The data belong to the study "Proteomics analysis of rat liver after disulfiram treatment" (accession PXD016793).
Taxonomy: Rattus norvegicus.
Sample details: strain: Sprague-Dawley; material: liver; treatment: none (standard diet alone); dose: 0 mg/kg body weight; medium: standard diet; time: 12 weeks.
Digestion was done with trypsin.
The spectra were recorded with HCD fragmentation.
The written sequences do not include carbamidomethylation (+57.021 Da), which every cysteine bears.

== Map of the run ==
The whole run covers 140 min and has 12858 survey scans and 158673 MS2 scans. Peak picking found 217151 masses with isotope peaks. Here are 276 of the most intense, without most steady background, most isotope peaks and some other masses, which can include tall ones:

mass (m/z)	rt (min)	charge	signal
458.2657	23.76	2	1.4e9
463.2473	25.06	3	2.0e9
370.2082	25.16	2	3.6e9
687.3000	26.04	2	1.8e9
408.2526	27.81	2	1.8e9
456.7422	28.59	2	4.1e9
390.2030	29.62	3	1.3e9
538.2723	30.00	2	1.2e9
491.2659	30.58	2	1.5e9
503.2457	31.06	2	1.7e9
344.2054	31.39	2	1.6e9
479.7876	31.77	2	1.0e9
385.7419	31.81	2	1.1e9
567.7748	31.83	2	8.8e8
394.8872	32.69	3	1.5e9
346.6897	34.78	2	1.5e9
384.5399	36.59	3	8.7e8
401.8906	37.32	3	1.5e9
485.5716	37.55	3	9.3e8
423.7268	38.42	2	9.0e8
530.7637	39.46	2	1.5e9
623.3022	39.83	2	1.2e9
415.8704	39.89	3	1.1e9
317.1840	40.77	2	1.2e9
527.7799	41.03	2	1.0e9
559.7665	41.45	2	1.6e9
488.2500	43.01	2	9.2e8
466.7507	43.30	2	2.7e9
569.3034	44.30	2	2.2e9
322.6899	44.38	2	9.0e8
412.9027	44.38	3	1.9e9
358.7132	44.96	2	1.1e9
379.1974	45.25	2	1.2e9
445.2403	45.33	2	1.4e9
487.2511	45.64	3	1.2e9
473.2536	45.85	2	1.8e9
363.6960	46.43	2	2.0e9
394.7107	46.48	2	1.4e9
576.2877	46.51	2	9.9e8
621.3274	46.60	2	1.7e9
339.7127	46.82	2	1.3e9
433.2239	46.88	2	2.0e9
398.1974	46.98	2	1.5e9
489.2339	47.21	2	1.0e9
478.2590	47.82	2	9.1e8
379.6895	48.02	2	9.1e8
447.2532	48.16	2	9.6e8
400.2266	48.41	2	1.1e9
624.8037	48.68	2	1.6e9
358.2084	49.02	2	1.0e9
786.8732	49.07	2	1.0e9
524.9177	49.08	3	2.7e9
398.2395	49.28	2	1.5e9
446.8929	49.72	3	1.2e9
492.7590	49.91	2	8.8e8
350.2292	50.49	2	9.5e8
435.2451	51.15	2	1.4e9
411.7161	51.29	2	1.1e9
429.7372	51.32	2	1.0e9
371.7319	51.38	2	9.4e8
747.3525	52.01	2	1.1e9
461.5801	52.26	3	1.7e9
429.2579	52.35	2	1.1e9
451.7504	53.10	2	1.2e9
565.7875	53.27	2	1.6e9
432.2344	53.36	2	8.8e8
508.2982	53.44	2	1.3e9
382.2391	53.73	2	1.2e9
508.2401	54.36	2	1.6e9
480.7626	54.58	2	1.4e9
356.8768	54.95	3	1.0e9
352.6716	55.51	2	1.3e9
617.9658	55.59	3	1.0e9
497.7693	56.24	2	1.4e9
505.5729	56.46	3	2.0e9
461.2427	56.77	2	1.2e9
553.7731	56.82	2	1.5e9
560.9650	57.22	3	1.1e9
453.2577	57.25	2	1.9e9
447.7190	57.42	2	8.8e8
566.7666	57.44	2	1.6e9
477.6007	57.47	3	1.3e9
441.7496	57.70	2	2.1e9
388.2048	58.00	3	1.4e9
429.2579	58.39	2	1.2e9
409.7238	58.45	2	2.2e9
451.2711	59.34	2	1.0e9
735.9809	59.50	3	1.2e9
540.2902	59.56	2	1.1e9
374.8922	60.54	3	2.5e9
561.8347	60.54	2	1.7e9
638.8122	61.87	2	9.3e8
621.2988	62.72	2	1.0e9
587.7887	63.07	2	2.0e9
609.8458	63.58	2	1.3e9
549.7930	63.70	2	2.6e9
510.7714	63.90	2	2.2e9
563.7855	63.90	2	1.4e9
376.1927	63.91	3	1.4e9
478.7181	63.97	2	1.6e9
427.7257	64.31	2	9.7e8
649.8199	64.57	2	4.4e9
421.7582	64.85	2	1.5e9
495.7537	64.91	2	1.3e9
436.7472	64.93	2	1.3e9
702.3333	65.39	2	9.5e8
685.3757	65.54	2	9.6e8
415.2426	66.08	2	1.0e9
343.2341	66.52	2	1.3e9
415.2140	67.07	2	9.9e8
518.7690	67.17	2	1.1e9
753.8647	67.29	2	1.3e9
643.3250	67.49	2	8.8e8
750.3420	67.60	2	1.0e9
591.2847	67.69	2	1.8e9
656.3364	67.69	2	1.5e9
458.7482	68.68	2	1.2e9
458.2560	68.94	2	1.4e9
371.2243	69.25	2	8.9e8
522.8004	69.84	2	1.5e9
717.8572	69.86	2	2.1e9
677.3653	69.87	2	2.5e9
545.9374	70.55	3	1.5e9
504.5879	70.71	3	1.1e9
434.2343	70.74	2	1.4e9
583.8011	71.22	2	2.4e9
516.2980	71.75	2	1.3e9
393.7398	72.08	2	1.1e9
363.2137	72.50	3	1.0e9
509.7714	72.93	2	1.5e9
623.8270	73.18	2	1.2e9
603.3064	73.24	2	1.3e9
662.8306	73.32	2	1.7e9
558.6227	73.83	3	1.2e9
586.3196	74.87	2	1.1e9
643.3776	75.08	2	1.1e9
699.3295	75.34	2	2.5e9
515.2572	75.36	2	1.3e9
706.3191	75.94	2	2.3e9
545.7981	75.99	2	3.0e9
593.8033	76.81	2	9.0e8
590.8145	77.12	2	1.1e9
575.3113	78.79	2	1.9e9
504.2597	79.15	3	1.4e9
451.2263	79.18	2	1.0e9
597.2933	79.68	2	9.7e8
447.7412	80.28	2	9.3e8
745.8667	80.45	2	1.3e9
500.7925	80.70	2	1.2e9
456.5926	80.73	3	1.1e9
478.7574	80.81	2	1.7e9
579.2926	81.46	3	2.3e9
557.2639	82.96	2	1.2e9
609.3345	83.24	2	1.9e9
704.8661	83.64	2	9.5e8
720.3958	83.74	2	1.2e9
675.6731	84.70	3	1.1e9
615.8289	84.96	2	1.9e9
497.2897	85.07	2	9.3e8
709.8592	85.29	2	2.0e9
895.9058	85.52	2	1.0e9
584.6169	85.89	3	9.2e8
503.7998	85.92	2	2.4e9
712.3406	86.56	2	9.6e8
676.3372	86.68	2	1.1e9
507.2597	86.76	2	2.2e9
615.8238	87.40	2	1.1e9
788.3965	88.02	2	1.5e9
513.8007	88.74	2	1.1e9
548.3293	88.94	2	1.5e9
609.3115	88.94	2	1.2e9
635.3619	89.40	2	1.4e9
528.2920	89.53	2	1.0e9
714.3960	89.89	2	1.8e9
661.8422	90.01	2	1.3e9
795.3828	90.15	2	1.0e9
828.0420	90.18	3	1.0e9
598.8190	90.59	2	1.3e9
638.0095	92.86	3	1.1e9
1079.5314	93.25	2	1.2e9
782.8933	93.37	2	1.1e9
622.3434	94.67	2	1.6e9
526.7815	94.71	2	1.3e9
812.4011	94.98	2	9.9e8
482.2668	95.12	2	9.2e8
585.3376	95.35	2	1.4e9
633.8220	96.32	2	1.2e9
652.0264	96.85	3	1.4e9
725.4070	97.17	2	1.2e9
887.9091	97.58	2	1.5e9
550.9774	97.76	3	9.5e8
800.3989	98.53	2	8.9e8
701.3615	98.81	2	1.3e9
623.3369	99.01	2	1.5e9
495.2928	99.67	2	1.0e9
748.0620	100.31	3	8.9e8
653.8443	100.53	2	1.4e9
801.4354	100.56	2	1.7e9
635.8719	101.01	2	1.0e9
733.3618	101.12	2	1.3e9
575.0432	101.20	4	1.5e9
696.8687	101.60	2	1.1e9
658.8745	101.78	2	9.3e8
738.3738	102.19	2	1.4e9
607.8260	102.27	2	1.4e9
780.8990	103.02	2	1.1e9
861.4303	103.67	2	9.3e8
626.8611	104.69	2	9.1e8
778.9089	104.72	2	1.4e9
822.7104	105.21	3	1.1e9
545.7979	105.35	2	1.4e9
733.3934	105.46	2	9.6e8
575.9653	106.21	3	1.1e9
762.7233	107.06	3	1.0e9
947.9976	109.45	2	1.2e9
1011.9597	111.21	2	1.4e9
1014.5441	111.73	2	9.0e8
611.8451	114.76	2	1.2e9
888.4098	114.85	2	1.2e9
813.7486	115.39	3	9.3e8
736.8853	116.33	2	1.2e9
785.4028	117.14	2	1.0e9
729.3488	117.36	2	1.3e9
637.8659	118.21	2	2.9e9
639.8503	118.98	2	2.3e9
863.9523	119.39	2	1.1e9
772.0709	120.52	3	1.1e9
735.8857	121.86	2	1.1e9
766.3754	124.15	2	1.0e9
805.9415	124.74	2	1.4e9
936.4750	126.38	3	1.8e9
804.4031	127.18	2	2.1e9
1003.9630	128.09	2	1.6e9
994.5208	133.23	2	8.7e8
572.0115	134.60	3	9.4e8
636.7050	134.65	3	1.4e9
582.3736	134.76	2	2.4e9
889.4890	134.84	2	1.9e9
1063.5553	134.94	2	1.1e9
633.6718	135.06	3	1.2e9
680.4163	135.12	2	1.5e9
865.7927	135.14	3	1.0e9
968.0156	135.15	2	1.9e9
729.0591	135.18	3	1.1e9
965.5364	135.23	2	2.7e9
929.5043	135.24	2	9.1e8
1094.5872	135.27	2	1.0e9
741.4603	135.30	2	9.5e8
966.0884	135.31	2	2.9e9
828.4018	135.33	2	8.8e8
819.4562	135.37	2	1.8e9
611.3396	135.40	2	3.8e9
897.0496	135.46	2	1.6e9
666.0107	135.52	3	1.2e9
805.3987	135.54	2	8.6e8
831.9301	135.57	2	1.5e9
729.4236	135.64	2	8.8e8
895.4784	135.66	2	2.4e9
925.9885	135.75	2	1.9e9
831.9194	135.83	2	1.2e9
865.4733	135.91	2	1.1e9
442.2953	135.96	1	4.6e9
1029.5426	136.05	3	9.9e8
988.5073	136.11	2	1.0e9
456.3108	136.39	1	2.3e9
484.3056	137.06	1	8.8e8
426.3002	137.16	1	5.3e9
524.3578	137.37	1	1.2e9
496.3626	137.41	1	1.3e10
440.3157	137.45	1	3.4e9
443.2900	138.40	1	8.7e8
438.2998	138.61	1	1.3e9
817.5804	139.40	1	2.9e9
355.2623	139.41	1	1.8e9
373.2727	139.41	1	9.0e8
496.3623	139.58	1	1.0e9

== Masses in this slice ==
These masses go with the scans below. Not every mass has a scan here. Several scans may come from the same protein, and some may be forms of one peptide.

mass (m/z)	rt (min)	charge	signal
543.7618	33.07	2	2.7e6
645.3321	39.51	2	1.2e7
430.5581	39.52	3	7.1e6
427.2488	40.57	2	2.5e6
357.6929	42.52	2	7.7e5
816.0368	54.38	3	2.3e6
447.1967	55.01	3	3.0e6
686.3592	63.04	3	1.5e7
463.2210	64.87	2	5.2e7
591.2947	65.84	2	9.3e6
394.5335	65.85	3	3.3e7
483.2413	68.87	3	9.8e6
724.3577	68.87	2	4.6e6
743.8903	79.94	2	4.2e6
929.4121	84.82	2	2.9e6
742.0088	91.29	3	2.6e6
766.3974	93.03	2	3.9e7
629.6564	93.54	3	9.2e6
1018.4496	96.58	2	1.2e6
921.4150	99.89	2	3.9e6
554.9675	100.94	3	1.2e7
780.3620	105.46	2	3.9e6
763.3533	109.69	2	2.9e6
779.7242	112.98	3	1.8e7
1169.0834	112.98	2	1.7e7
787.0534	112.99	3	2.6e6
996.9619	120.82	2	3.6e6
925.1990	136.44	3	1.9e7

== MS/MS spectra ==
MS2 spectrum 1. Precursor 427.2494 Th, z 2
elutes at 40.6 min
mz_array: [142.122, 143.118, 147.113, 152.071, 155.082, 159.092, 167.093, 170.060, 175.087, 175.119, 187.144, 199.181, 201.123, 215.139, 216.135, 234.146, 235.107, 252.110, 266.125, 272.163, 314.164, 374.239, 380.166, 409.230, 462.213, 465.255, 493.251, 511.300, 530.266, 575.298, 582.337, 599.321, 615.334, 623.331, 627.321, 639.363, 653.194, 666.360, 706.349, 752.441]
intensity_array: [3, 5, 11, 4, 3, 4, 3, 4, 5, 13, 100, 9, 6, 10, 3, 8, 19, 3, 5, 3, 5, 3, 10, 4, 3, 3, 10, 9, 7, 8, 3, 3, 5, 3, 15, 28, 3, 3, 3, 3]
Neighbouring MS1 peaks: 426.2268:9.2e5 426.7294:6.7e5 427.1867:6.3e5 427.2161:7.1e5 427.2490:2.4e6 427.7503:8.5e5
Peak identities: y(1) (147.113), y(5) (511.300), b(2) (201.123), y(6) (582.337), y(4) (374.239), y(8) (752.441), b(3) (272.163)
Suggested sequence: TVAAHGGLK (0.90)

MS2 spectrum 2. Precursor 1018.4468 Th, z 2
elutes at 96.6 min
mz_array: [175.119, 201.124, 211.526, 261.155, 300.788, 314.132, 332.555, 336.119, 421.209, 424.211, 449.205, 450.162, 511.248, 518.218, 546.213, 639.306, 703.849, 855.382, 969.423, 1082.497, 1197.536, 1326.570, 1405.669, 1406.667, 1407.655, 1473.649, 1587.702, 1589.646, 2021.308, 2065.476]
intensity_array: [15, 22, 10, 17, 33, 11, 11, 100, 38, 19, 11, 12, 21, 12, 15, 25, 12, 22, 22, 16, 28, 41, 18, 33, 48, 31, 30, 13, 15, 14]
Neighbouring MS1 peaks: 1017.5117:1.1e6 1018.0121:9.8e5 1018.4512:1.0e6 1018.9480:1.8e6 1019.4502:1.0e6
Peak identities: b(3) (336.119), y(11) (1326.570), a(4) (421.209), y(12) (1473.649), y(13) (1587.702), y(10) (1197.536), y(5) (639.306), y(7) (855.382), y(8) (969.423), y(4) (511.248), y(3) (424.211), y(2) (261.155), y(9) (1082.497), b(5)-NH3 (546.213), b(4) (449.205)
Suggested sequence: YGDINFEDLNSEQSYNK (0.99)

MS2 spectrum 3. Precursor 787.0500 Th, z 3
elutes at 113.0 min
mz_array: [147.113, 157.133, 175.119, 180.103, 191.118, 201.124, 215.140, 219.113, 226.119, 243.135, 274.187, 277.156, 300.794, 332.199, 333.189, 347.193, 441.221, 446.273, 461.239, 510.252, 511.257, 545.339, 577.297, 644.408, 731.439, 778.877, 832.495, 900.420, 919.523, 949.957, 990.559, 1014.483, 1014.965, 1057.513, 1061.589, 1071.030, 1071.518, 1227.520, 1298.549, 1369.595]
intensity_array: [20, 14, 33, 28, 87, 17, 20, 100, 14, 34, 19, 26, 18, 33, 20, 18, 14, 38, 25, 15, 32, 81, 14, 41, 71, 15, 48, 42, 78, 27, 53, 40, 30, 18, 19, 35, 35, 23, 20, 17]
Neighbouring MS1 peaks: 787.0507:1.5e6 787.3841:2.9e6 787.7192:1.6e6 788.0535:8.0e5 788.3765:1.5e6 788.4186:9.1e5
Peak identities: b(2) (219.113), a(2) (191.118), y(5) (545.339), y(9) (919.523), y(7) (731.439), y(10) (990.559), y(8) (832.495), y(18)²⁺ (900.420), y(6) (644.408), y(20)²⁺ (1014.483), y(4) (446.273), y(21)²⁺ (1071.030), LE internal (243.135), b(3) (332.199), y(1) (175.119), y(19)²⁺ (949.957), b(4) (461.239), b(11) (1227.520), y(3) (333.189), b(12) (1298.549), IT internal (215.140), y(11) (1061.589), b(13) (1369.595), y(16)²⁺ (778.877)
Suggested sequence: AFLEVNEEGSEAAASTSVVITGR with a sodium ion in place of a proton (+21.982 Da); the site is not settled (0.90)

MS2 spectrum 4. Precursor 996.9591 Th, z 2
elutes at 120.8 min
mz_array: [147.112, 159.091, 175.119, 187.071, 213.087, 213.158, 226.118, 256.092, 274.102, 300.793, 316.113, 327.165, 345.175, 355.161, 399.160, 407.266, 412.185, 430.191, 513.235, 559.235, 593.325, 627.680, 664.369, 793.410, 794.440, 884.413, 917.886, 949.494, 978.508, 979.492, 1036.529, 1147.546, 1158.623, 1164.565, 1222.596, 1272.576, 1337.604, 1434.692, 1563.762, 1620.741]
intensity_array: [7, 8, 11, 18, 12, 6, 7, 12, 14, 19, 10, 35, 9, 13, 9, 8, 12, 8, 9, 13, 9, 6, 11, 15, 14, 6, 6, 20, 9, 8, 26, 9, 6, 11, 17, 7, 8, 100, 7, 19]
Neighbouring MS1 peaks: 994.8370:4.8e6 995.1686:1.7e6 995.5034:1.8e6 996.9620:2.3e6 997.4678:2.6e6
Peak identities: y(13) (1434.692), y(10) (1036.529), y(9) (949.494), y(15) (1620.741), GE internal (187.071), y(11) (1222.596), y(7) (793.410), b(3) (274.102), b(4)-H2O (355.161), b(6) (559.235), b(3)-H2O (256.092), b(5)-H2O (412.185), PD internal (213.087), y(6) (664.369), y(5) (593.325), W immonium (159.091), y(3) (407.266), b(5) (430.191), y(1) (147.112), y(14) (1563.762)
Suggested sequence: ESGVGEPDWSGVEAGEFLK (0.99)

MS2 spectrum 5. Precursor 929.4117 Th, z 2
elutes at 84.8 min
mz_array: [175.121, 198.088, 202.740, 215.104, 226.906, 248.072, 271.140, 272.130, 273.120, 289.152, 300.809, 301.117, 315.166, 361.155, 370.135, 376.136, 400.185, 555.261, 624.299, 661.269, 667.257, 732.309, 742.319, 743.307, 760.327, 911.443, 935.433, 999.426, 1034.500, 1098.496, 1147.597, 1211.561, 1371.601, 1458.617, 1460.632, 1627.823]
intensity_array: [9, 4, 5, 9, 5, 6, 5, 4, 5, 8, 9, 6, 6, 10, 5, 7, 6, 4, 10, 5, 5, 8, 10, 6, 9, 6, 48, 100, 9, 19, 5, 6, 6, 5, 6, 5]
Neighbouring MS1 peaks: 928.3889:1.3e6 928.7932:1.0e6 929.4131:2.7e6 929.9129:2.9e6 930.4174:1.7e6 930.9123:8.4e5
Peak identities: y(8) (999.426), y(8)-CH4SO (935.433), y(9) (1098.496), SCL internal (361.155), b(7)-H2O (742.319), y(5) (624.299), b(2) (215.104), y(9)-CH4SO (1034.500), b(7) (760.327), PMM[+15.9949] internal (376.136), y(10) (1211.561), y(3)-H2O (315.166), SC internal (248.072), b(7)-NH3 (743.307), b(4) (400.185), y(11) (1371.601), y(12) (1458.617), PMM[+15.9949]YQ internal (667.257), GQS internal (273.120)
Suggested sequence: VDGQSCLVPMM[+15.9949]YQEGK (0.55); else VDGQSCLVPM[+15.9949]MYQEGK (0.35)
The fragments leave the site open.

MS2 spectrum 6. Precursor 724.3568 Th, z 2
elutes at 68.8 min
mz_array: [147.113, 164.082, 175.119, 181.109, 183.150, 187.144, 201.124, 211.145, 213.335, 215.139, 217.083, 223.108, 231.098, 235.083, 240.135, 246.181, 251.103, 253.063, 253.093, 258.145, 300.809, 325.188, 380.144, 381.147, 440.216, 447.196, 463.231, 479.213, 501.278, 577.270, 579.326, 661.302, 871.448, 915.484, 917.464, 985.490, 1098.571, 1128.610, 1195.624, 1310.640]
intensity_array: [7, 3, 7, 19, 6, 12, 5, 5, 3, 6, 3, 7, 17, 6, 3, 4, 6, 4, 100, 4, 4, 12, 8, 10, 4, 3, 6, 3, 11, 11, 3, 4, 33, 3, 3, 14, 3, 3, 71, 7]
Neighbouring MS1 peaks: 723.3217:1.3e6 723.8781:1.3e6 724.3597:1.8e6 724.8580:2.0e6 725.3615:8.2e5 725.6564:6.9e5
Peak identities: b(2) (253.093), y(11) (1195.624), y(8) (871.448), y(9) (985.490), PLN internal (325.188), b(5) (577.270), y(5) (501.278), y(12) (1310.640), y(1) (175.119), PL-CO internal (183.150), b(2)-H2O (235.083), b(4) (463.231), PL internal (211.145), y(6) (661.302), DPLN internal (440.216), y(10) (1098.571)
Suggested sequence: HDPLNPLCPGATR (0.99)

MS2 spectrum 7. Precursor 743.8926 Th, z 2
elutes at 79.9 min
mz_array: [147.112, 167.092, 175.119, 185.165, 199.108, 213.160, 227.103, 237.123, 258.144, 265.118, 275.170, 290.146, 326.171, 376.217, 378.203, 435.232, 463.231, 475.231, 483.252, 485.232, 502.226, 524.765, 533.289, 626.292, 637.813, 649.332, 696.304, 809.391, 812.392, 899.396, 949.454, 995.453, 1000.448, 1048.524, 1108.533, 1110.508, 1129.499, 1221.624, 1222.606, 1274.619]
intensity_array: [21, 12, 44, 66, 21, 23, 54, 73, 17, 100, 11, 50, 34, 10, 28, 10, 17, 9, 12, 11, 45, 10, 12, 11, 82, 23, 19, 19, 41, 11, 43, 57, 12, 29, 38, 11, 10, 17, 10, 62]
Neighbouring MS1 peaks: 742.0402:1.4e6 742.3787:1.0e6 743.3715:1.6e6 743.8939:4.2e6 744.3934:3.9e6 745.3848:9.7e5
Peak identities: y(10)²⁺ (637.813), a(2) (185.165), y(10) (1274.619), y(7) (949.454), y(6) (812.392), PEV internal (326.171), y(8) (1048.524), b(2) (213.160), y(5) (649.332), y(1) (147.112), PEVH internal (463.231), y(2)-NH3 (258.144), PEVHY internal (626.292), y(2) (275.170), y(8)²⁺ (524.765), y(3) (376.217), y(7)²⁺ (475.231)
Suggested sequence: VLPEVHYCLTQK (0.99)

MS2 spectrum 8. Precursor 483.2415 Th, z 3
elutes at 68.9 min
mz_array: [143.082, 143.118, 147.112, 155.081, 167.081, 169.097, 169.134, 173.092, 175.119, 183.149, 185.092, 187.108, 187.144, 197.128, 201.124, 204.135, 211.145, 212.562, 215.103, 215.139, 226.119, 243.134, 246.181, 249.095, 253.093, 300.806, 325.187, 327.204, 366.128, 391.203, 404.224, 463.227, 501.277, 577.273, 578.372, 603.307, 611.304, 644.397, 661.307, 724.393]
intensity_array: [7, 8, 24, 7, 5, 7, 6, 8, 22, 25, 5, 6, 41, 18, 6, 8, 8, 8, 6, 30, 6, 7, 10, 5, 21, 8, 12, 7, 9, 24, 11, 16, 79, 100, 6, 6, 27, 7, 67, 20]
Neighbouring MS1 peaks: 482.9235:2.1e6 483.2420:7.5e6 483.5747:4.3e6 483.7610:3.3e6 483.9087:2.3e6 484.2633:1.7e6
Same neutral mass as scan 6, at another charge and at about the same time. Shared peaks include that scan's b(2), b(4), b(5), y(1), y(5) and y(6).
Peak identities: b(5) (577.273), y(5) (501.277), y(6) (661.307), PL-CO internal (183.149), y(1) (175.119), b(2) (253.093), b(4) (463.227), PLN internal (325.187), y(4) (404.224), PL internal (211.145), AT internal (173.092), PG internal (155.081), PGA internal (226.119)
Suggested sequence: HDPLNPLCPGATR (0.99)

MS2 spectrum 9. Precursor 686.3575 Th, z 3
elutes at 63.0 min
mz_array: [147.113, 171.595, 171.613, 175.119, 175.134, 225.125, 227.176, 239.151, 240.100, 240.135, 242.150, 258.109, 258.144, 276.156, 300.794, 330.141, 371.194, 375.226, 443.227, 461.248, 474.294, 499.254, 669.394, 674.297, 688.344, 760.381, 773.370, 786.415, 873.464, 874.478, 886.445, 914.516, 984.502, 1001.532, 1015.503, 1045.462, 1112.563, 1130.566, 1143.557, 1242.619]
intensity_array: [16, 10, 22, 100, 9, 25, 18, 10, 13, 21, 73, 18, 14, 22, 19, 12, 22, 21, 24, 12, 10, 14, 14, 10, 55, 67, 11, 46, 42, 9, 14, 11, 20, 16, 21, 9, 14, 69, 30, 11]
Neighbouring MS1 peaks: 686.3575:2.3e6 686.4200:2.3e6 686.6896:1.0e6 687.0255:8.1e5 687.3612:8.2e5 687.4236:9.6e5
Peak identities: y(1) (175.119), y(7) (786.415), b(10) (1143.557), LEQ internal (371.194), b(9) (1015.503), b(9)-H2O²⁺ (499.254), b(8) (886.445), y(4) (461.248), b(7) (773.370), y(8) (914.516), b(6) (674.297)
Suggested sequence: KATEEDVLEQKVPEATNR (0.90)

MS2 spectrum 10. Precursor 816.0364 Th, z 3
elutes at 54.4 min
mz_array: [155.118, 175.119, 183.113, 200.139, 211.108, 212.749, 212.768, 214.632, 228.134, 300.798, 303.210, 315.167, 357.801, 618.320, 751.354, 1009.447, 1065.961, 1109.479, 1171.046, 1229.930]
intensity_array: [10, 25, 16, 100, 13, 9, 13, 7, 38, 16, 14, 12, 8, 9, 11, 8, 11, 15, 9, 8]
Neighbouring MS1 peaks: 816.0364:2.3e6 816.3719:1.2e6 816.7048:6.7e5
Peak identities: a(2) (200.139), b(2) (228.134), y(1) (175.119), y(19)²⁺ (1109.479), y(2) (303.210), b(2)-NH3 (211.108), b(3) (315.167), y(18)²⁺ (1065.961)
Suggested sequence: NLSGGYSSQDAEEQDREFEKR via the M+1 peak (0.60)

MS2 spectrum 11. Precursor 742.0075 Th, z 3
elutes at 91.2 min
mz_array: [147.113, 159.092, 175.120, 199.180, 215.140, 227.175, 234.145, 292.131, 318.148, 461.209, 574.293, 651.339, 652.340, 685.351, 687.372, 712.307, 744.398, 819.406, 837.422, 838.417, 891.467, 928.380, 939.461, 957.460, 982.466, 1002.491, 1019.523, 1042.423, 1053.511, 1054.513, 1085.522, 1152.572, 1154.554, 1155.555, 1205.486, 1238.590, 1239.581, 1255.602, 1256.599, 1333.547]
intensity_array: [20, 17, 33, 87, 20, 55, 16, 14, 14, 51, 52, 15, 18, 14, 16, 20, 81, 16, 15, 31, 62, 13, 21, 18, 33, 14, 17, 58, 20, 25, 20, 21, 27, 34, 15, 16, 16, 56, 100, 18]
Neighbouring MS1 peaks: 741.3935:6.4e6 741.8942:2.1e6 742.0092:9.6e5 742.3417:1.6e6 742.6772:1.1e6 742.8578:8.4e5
Peak identities: y(7) (744.398), y(8) (891.467), b(10) (1042.423), y(5) (574.293), y(4) (461.209), y(1) (175.120), b(6) (712.307), b(12) (1333.547), y(9) (1019.523), y(6) (687.372), b(11) (1205.486), y(9)-NH3 (1002.491), b(8) (928.380)
Suggested sequence: HLCTEASEGGYQFGIIGNDR (0.99)

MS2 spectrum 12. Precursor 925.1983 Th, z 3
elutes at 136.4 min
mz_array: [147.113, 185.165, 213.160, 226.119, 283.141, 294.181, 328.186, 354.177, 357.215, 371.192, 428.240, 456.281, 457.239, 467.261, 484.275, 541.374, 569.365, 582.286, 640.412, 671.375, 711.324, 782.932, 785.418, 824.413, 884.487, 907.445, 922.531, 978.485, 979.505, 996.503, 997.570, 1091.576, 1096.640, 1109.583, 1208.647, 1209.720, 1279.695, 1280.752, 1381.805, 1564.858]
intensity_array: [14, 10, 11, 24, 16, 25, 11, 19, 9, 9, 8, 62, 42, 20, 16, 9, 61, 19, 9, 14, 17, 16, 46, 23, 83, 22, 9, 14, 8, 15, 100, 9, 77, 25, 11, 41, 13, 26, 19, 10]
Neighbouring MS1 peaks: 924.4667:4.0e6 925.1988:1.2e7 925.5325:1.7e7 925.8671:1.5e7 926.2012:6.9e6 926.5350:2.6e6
Peak identities: y(8) (997.570), y(7) (884.487), y(9) (1096.640), b(4) (456.281), b(5) (569.365), y(6) (785.418), y(3) (457.239), y(10) (1209.720), y(11) (1280.752), y(2) (294.181), PQ internal (226.119), PQGAI internal (467.261), PQGA internal (354.177), PQGAID internal (582.286), y(12) (1381.805), b(15)²⁺ (782.932), PQG internal (283.141), y(1) (147.113), y(5) (671.375), b(12) (1279.695), VI internal (213.160), DVI internal (328.186), VI-CO internal (185.165), b(15) (1564.858), a(5) (541.374), b(9) (922.531), b(3) (357.215)
Suggested sequence: IKDVIPQGAIDELTALVLVNTIYFK (0.99)

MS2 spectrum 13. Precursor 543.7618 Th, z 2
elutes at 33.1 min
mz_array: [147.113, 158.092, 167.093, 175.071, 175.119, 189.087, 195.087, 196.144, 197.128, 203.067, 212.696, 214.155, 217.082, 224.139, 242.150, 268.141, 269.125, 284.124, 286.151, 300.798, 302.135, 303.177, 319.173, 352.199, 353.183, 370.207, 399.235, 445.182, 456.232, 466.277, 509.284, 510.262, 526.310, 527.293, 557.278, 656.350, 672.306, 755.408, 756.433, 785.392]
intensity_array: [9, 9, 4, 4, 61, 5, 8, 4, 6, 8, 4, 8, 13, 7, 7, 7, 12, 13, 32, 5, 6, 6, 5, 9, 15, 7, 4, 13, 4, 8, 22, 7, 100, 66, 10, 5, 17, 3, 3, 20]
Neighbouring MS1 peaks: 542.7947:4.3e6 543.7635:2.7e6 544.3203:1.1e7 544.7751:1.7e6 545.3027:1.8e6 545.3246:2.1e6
Peak identities: y(1) (175.119), y(7) (785.392), y(6) (672.306), b(3)-H2O (284.124), y(5) (557.278), y(1)-NH3 (158.092), b(2) (203.067), b(3) (302.135), y(3) (319.173), y(4) (456.232), a(2) (175.071)
Suggested sequence: DSVLDTHGSR (0.99)

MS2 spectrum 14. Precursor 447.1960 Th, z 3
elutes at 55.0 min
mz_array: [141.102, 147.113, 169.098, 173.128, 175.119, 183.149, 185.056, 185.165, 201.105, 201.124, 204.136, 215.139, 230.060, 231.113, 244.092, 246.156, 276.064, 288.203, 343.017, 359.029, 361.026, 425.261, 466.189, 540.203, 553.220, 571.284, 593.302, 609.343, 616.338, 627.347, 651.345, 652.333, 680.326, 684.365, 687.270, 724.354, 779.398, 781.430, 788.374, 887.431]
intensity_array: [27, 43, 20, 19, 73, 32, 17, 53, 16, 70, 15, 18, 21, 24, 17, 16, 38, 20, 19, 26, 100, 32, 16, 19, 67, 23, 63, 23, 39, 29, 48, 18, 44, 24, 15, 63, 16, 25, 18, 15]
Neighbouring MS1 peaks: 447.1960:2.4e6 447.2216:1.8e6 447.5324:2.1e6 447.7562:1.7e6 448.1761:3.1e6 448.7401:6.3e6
Peak identities: y(1) (175.119), b(2) (276.064), y(3) (425.261), y(5)-CH4SO (609.343), y(2) (288.203), y(6) (788.374), y(7)-CH4SO (887.431)
Suggested sequence: CDIYDTM[+15.9949]HLR (0.90)

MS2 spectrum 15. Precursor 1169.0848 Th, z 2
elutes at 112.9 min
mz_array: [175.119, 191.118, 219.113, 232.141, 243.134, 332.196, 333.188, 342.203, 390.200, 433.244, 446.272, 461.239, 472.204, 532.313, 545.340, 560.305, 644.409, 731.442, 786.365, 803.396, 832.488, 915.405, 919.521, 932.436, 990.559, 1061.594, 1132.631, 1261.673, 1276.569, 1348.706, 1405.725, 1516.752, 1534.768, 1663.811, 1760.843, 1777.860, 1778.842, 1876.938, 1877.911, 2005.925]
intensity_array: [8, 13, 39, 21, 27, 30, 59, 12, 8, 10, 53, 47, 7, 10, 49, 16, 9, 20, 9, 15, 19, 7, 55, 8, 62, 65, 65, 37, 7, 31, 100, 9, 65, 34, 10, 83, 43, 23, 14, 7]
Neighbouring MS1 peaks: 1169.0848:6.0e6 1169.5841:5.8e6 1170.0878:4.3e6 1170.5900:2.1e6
Against scan 3, this peptide measures about 21.97 Da lighter. Shared peaks include that scan's y(4), y(5), y(6), y(7), y(8), y(9), y(10) and y(11). Shifted by that mass: scan 3's b(12) to 1276.569.
Peak identities: y(15) (1405.725), y(18) (1777.860), y(16) (1534.768), y(11) (1061.594), y(12) (1132.631), y(10) (990.559), y(3) (333.188), y(9) (919.521), y(4) (446.272), y(5) (545.340), b(4) (461.239), b(2) (219.113), y(13) (1261.673), y(17) (1663.811), y(14) (1348.706), b(3) (332.196), LE internal (243.134), y(19) (1876.938), y(2) (232.141), y(7) (731.442), y(8) (832.488), b(5) (560.305), b(7) (803.396), a(2) (191.118), LEV internal (342.203), y(18)-NH3 (1760.843), a(5) (532.313), a(4) (433.244), b(7)-NH3 (786.365), y(6) (644.409), y(16)-H2O (1516.752), FLE internal (390.200), b(8) (932.436), y(1) (175.119), EVNE internal (472.204), b(8)-NH3 (915.405), b(12) (1276.569)
Suggested sequence: AFLEVNEEGSEAAASTSVVITGR (0.99)

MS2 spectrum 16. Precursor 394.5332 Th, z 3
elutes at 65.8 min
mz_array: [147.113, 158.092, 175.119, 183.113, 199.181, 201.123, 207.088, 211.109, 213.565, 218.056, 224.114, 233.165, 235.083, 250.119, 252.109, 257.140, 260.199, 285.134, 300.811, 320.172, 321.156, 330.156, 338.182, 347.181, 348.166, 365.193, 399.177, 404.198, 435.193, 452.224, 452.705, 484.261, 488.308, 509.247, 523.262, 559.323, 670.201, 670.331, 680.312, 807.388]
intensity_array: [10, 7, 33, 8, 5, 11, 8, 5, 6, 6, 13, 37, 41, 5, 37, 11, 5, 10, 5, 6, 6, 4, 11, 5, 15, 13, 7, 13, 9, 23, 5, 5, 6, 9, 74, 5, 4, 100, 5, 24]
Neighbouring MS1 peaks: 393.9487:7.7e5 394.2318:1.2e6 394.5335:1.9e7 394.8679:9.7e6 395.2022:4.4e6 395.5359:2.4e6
Peak identities: y(5) (670.331), y(4) (523.262), NH internal (252.109), a(2) (233.165), y(1) (175.119), y(6) (807.388), y(3) (452.224), y(6)²⁺ (404.198), NH-CO internal (224.114), LNH internal (365.193), HF-CO internal (257.140), y(2) (338.182), HF internal (285.134), y(8)-NH3²⁺ (509.247), NHF internal (399.177), y(1)-NH3 (158.092), y(2)-NH3 (321.156), y(2)-H2O (320.172), y(7)-NH3²⁺ (452.705)
Suggested sequence: FLNHFANYR (0.99)

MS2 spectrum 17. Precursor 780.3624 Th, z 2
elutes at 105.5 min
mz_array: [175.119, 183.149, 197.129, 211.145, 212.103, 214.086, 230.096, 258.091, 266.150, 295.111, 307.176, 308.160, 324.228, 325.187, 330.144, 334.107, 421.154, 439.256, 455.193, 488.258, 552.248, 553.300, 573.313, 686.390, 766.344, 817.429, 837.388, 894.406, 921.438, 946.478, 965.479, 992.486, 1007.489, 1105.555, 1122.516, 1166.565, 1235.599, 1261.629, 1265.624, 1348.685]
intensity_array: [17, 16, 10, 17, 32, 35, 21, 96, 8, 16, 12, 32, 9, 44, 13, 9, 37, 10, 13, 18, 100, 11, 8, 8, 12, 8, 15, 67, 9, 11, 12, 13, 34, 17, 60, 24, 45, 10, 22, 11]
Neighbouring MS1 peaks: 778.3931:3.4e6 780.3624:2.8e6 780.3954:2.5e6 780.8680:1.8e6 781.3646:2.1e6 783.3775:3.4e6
Peak identities: y(10) (1166.565), y(11) (1265.624), y(1) (175.119), b(2) (295.111), y(8) (946.478), y(6) (686.390), y(7) (817.429), y(5) (573.313)
Suggested sequence: FM[+15.9949]VGYEMLAQAQR (0.85)

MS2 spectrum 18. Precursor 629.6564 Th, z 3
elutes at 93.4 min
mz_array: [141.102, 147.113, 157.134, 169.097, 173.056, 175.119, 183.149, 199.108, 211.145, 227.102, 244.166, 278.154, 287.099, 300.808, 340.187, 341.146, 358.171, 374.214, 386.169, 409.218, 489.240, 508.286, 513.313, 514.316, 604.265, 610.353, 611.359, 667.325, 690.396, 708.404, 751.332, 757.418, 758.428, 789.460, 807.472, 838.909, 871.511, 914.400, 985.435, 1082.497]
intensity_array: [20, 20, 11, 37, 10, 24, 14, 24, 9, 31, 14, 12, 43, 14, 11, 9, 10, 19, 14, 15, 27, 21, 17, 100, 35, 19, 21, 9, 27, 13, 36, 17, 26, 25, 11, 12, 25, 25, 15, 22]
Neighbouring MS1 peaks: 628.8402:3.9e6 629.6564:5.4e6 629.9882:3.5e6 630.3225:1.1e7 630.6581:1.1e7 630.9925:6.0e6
Peak identities: y(1) (147.113), a(2) (183.149), y(15)²⁺ (838.909), y(2) (278.154), b(3) (340.187), y(12)²⁺ (667.325), b(2) (211.145)
Suggested sequence: LPELTPAERDDLASTMK (0.90)

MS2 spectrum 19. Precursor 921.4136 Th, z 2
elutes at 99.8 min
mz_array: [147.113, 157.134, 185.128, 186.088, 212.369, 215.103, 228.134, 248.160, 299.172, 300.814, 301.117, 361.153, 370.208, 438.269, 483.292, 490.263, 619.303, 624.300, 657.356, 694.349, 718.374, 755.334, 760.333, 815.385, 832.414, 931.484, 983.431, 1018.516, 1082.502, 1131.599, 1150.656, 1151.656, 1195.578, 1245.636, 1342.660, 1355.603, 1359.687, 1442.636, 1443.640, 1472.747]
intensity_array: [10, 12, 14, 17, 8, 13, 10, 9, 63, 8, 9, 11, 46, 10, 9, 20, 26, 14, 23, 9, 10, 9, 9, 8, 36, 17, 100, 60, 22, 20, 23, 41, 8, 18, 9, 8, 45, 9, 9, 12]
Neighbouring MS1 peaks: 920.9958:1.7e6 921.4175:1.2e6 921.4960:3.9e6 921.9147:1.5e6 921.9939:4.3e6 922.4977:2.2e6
Peak identities: y(8) (983.431), y(9) (1082.502), y(5) (624.300), b(2) (215.103), SCL internal (361.153), y(1) (147.113), y(6) (755.334), y(12) M+1 (1443.640), y(12) (1442.636), DGQ internal (301.117), b(7) (760.333), y(11) (1355.603), y(10) (1195.578)
Suggested sequence: VDGQSCLVPMMYQEGK (0.99)
Probably co-isolated: ALNALNNLSVNVENQTK (2+, m/z 921.49): b(2) (185.128), y(2) (248.160), b(3) (299.172), b(4) (370.208), b(5) (483.292), y(4) (490.263), y(5) (619.303), y(6) (718.374), y(7) (832.414), y(8) (931.484), y(9) (1018.516), y(10) (1131.599), y(11) (1245.636), y(12) (1359.687)

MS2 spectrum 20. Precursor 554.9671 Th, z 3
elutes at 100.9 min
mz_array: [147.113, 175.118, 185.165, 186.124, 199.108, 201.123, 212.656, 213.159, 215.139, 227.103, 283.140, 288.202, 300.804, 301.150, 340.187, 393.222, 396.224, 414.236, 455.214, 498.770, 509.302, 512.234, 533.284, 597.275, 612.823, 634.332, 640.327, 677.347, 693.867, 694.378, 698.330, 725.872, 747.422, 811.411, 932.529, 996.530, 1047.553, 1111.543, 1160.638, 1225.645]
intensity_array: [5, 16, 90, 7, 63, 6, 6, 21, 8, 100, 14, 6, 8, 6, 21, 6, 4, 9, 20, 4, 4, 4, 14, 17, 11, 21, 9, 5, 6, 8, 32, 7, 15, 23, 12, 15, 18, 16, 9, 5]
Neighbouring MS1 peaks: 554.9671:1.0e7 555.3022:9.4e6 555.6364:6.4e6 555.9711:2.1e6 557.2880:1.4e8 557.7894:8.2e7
Peak identities: no ion series assigned
Suggested sequence: no reliable match

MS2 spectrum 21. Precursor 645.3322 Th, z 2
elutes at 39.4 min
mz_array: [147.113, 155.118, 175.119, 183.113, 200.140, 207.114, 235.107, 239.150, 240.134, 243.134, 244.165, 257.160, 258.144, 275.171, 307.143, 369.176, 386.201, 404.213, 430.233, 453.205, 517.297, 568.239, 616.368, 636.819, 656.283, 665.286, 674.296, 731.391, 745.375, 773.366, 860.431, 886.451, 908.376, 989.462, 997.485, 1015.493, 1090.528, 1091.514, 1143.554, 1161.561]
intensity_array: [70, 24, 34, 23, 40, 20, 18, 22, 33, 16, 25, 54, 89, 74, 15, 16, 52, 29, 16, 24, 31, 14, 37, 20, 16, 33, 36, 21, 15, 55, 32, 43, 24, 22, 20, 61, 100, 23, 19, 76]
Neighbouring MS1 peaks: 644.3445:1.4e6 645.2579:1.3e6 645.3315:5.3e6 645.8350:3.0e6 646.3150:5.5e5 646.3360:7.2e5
Relative to scan 9, this peptide measures about 767.40 Da lighter. The peaks in common include scan 9's b(6), b(7), b(8), b(9) and b(10). Shifted by that mass: that scan's y(8) to 147.113 (y(1) here).
Peak identities: y(9) (1090.528), y(2)-NH3 (258.144), y(10) (1161.561), y(2) (275.171), y(1) (147.113), b(9) (1015.493), b(7) (773.366), y(2)-H2O (257.160), y(3)-H2O (386.201), b(8) (886.451), b(2) (200.140), y(5) (616.368), b(6) (674.296), y(7) (860.431), y(4) (517.297), y(3) (404.213), b(2)-NH3 (183.113), y(6) (731.391), b(9)-H2O (997.485), p-NH3²⁺ (636.819), b(10) (1143.554), b(4) (430.233), b(6)-H2O (656.283), LE internal (243.134), a(7) (745.375)
Suggested sequence: KATEEDVLEQK (0.99)

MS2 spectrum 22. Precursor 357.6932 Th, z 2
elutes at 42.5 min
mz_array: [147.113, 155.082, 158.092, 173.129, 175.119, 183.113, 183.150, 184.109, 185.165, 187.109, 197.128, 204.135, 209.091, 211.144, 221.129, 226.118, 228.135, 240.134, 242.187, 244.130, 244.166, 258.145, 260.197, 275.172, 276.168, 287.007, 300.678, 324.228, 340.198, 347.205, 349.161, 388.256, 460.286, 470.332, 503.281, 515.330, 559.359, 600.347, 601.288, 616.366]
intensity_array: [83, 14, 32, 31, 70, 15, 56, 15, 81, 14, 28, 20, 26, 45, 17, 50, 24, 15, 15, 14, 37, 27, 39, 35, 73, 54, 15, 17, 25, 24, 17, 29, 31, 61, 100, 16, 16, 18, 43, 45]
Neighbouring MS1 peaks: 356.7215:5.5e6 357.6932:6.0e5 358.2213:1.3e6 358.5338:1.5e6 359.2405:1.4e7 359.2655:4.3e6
Peak identities: y(5) (503.281), y(1) (147.113), y(4) (388.256), y(2) (204.135), y(6) (600.347), a(2) (184.109), y(2)-NH3 (187.109)
Suggested sequence: NPDAIGK (0.85)

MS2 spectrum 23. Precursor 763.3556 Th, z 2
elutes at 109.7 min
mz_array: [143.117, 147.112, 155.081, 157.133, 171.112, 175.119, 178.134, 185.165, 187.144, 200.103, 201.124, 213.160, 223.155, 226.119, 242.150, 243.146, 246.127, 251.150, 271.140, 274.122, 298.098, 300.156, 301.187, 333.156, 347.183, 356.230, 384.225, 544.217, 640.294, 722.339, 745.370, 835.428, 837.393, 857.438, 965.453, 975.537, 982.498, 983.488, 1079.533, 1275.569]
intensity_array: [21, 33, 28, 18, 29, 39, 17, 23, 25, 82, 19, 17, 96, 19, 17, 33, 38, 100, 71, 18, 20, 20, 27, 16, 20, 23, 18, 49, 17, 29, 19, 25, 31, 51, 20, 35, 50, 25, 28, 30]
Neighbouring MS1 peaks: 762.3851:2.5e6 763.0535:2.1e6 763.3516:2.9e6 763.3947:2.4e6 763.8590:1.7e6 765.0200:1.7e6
Peak identities: b(2) (251.150), a(2) (223.155), b(8) (982.498), y(4) (544.217), y(10) (1275.569), b(6) (722.339), b(7) (835.428), b(3)-H2O (347.183), b(10)²⁺ (640.294)
Suggested sequence: HLNEIDLFHCID (0.65)

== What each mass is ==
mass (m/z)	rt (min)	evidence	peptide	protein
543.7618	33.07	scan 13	DSVLDTHGSR	Tnks1bp1
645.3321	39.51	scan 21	KATEEDVLEQK	Antithrombin-III (A6ID68)
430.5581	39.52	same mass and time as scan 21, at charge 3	KATEEDVLEQK	Antithrombin-III (A6ID68)
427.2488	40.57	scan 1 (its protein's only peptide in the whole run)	TVAAHGGLK	Msh6 (rests on one peptide)
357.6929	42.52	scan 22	NPDAIGK	Ndufa9 (or a close relative)
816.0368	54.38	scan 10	NLSGGYSSQDAEEQDREFEKR via the M+1 peak (uncertain)	Tnks1bp1, if the peptide is right
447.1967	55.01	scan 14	CDIYDTM[+15.9949]HLR	Ndufa9
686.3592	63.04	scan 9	KATEEDVLEQKVPEATNR	Antithrombin-III (A6ID68)
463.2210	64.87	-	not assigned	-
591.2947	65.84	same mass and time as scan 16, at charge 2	FLNHFANYR	Ndufa9
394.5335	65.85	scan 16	FLNHFANYR	Ndufa9
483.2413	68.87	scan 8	HDPLNPLCPGATR	Galt
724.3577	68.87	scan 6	HDPLNPLCPGATR	Galt
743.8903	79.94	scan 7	VLPEVHYCLTQK	Galt
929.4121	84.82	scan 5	VDGQSCLVPMM[+15.9949]YQEGK (site uncertain)	Antithrombin-III (A6ID68)
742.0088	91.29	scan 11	HLCTEASEGGYQFGIIGNDR	Tnks1bp1
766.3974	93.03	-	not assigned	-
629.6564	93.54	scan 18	LPELTPAERDDLASTMK	Galt
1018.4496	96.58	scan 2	YGDINFEDLNSEQSYNK	Rdh14
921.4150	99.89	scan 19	VDGQSCLVPMMYQEGK	Antithrombin-III (A6ID68)
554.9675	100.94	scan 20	not assigned	-
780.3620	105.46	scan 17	FM[+15.9949]VGYEMLAQAQR	Galt
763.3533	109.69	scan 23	HLNEIDLFHCID (uncertain)	Ptges3, if the peptide is right
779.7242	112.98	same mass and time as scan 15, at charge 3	AFLEVNEEGSEAAASTSVVITGR	Antithrombin-III (A6ID68)
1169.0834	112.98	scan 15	AFLEVNEEGSEAAASTSVVITGR	Antithrombin-III (A6ID68)
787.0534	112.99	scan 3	AFLEVNEEGSEAAASTSVVITGR with a sodium ion in place of a proton (+21.982 Da); the site is not settled	Antithrombin-III (A6ID68)
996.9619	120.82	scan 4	ESGVGEPDWSGVEAGEFLK	Tnks1bp1
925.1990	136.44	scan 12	IKDVIPQGAIDELTALVLVNTIYFK	Antithrombin-III (A6ID68)

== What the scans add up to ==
- Scans 3, 5, 9, 12, 15, 19 and 21: 5 peptides of Antithrombin-III (rCG_45963, A6ID68). These scans cover residues 30-47, 199-223, 243-258 and 372-394 of its 433 residues.
- Scans 4, 11 and 13: 3 peptides of Tankyrase 1 binding protein 1 (Tnks1bp1, D3ZF26). These scans cover residues 922-931, 1099-1118 and 1230-1248 of its 1705 residues. Scan 10 may belong here too.
- Scans 6, 7, 8, 17 and 18: 4 peptides of Galactose-1-phosphate uridylyltransferase (Galt, P43424). These scans cover residues 68-80, 264-280, 335-347 and 360-371 of its 379 residues.
- Scans 14, 16 and 22: 3 peptides of NADH dehydrogenase [ubiquinone] 1 alpha subcomplex subunit 9, mitochondrial (Ndufa9, Q5BK63). These scans cover residues 86-95, 213-221 and 255-261 of its 377 residues. 1 of the peptides could also come from a close relative.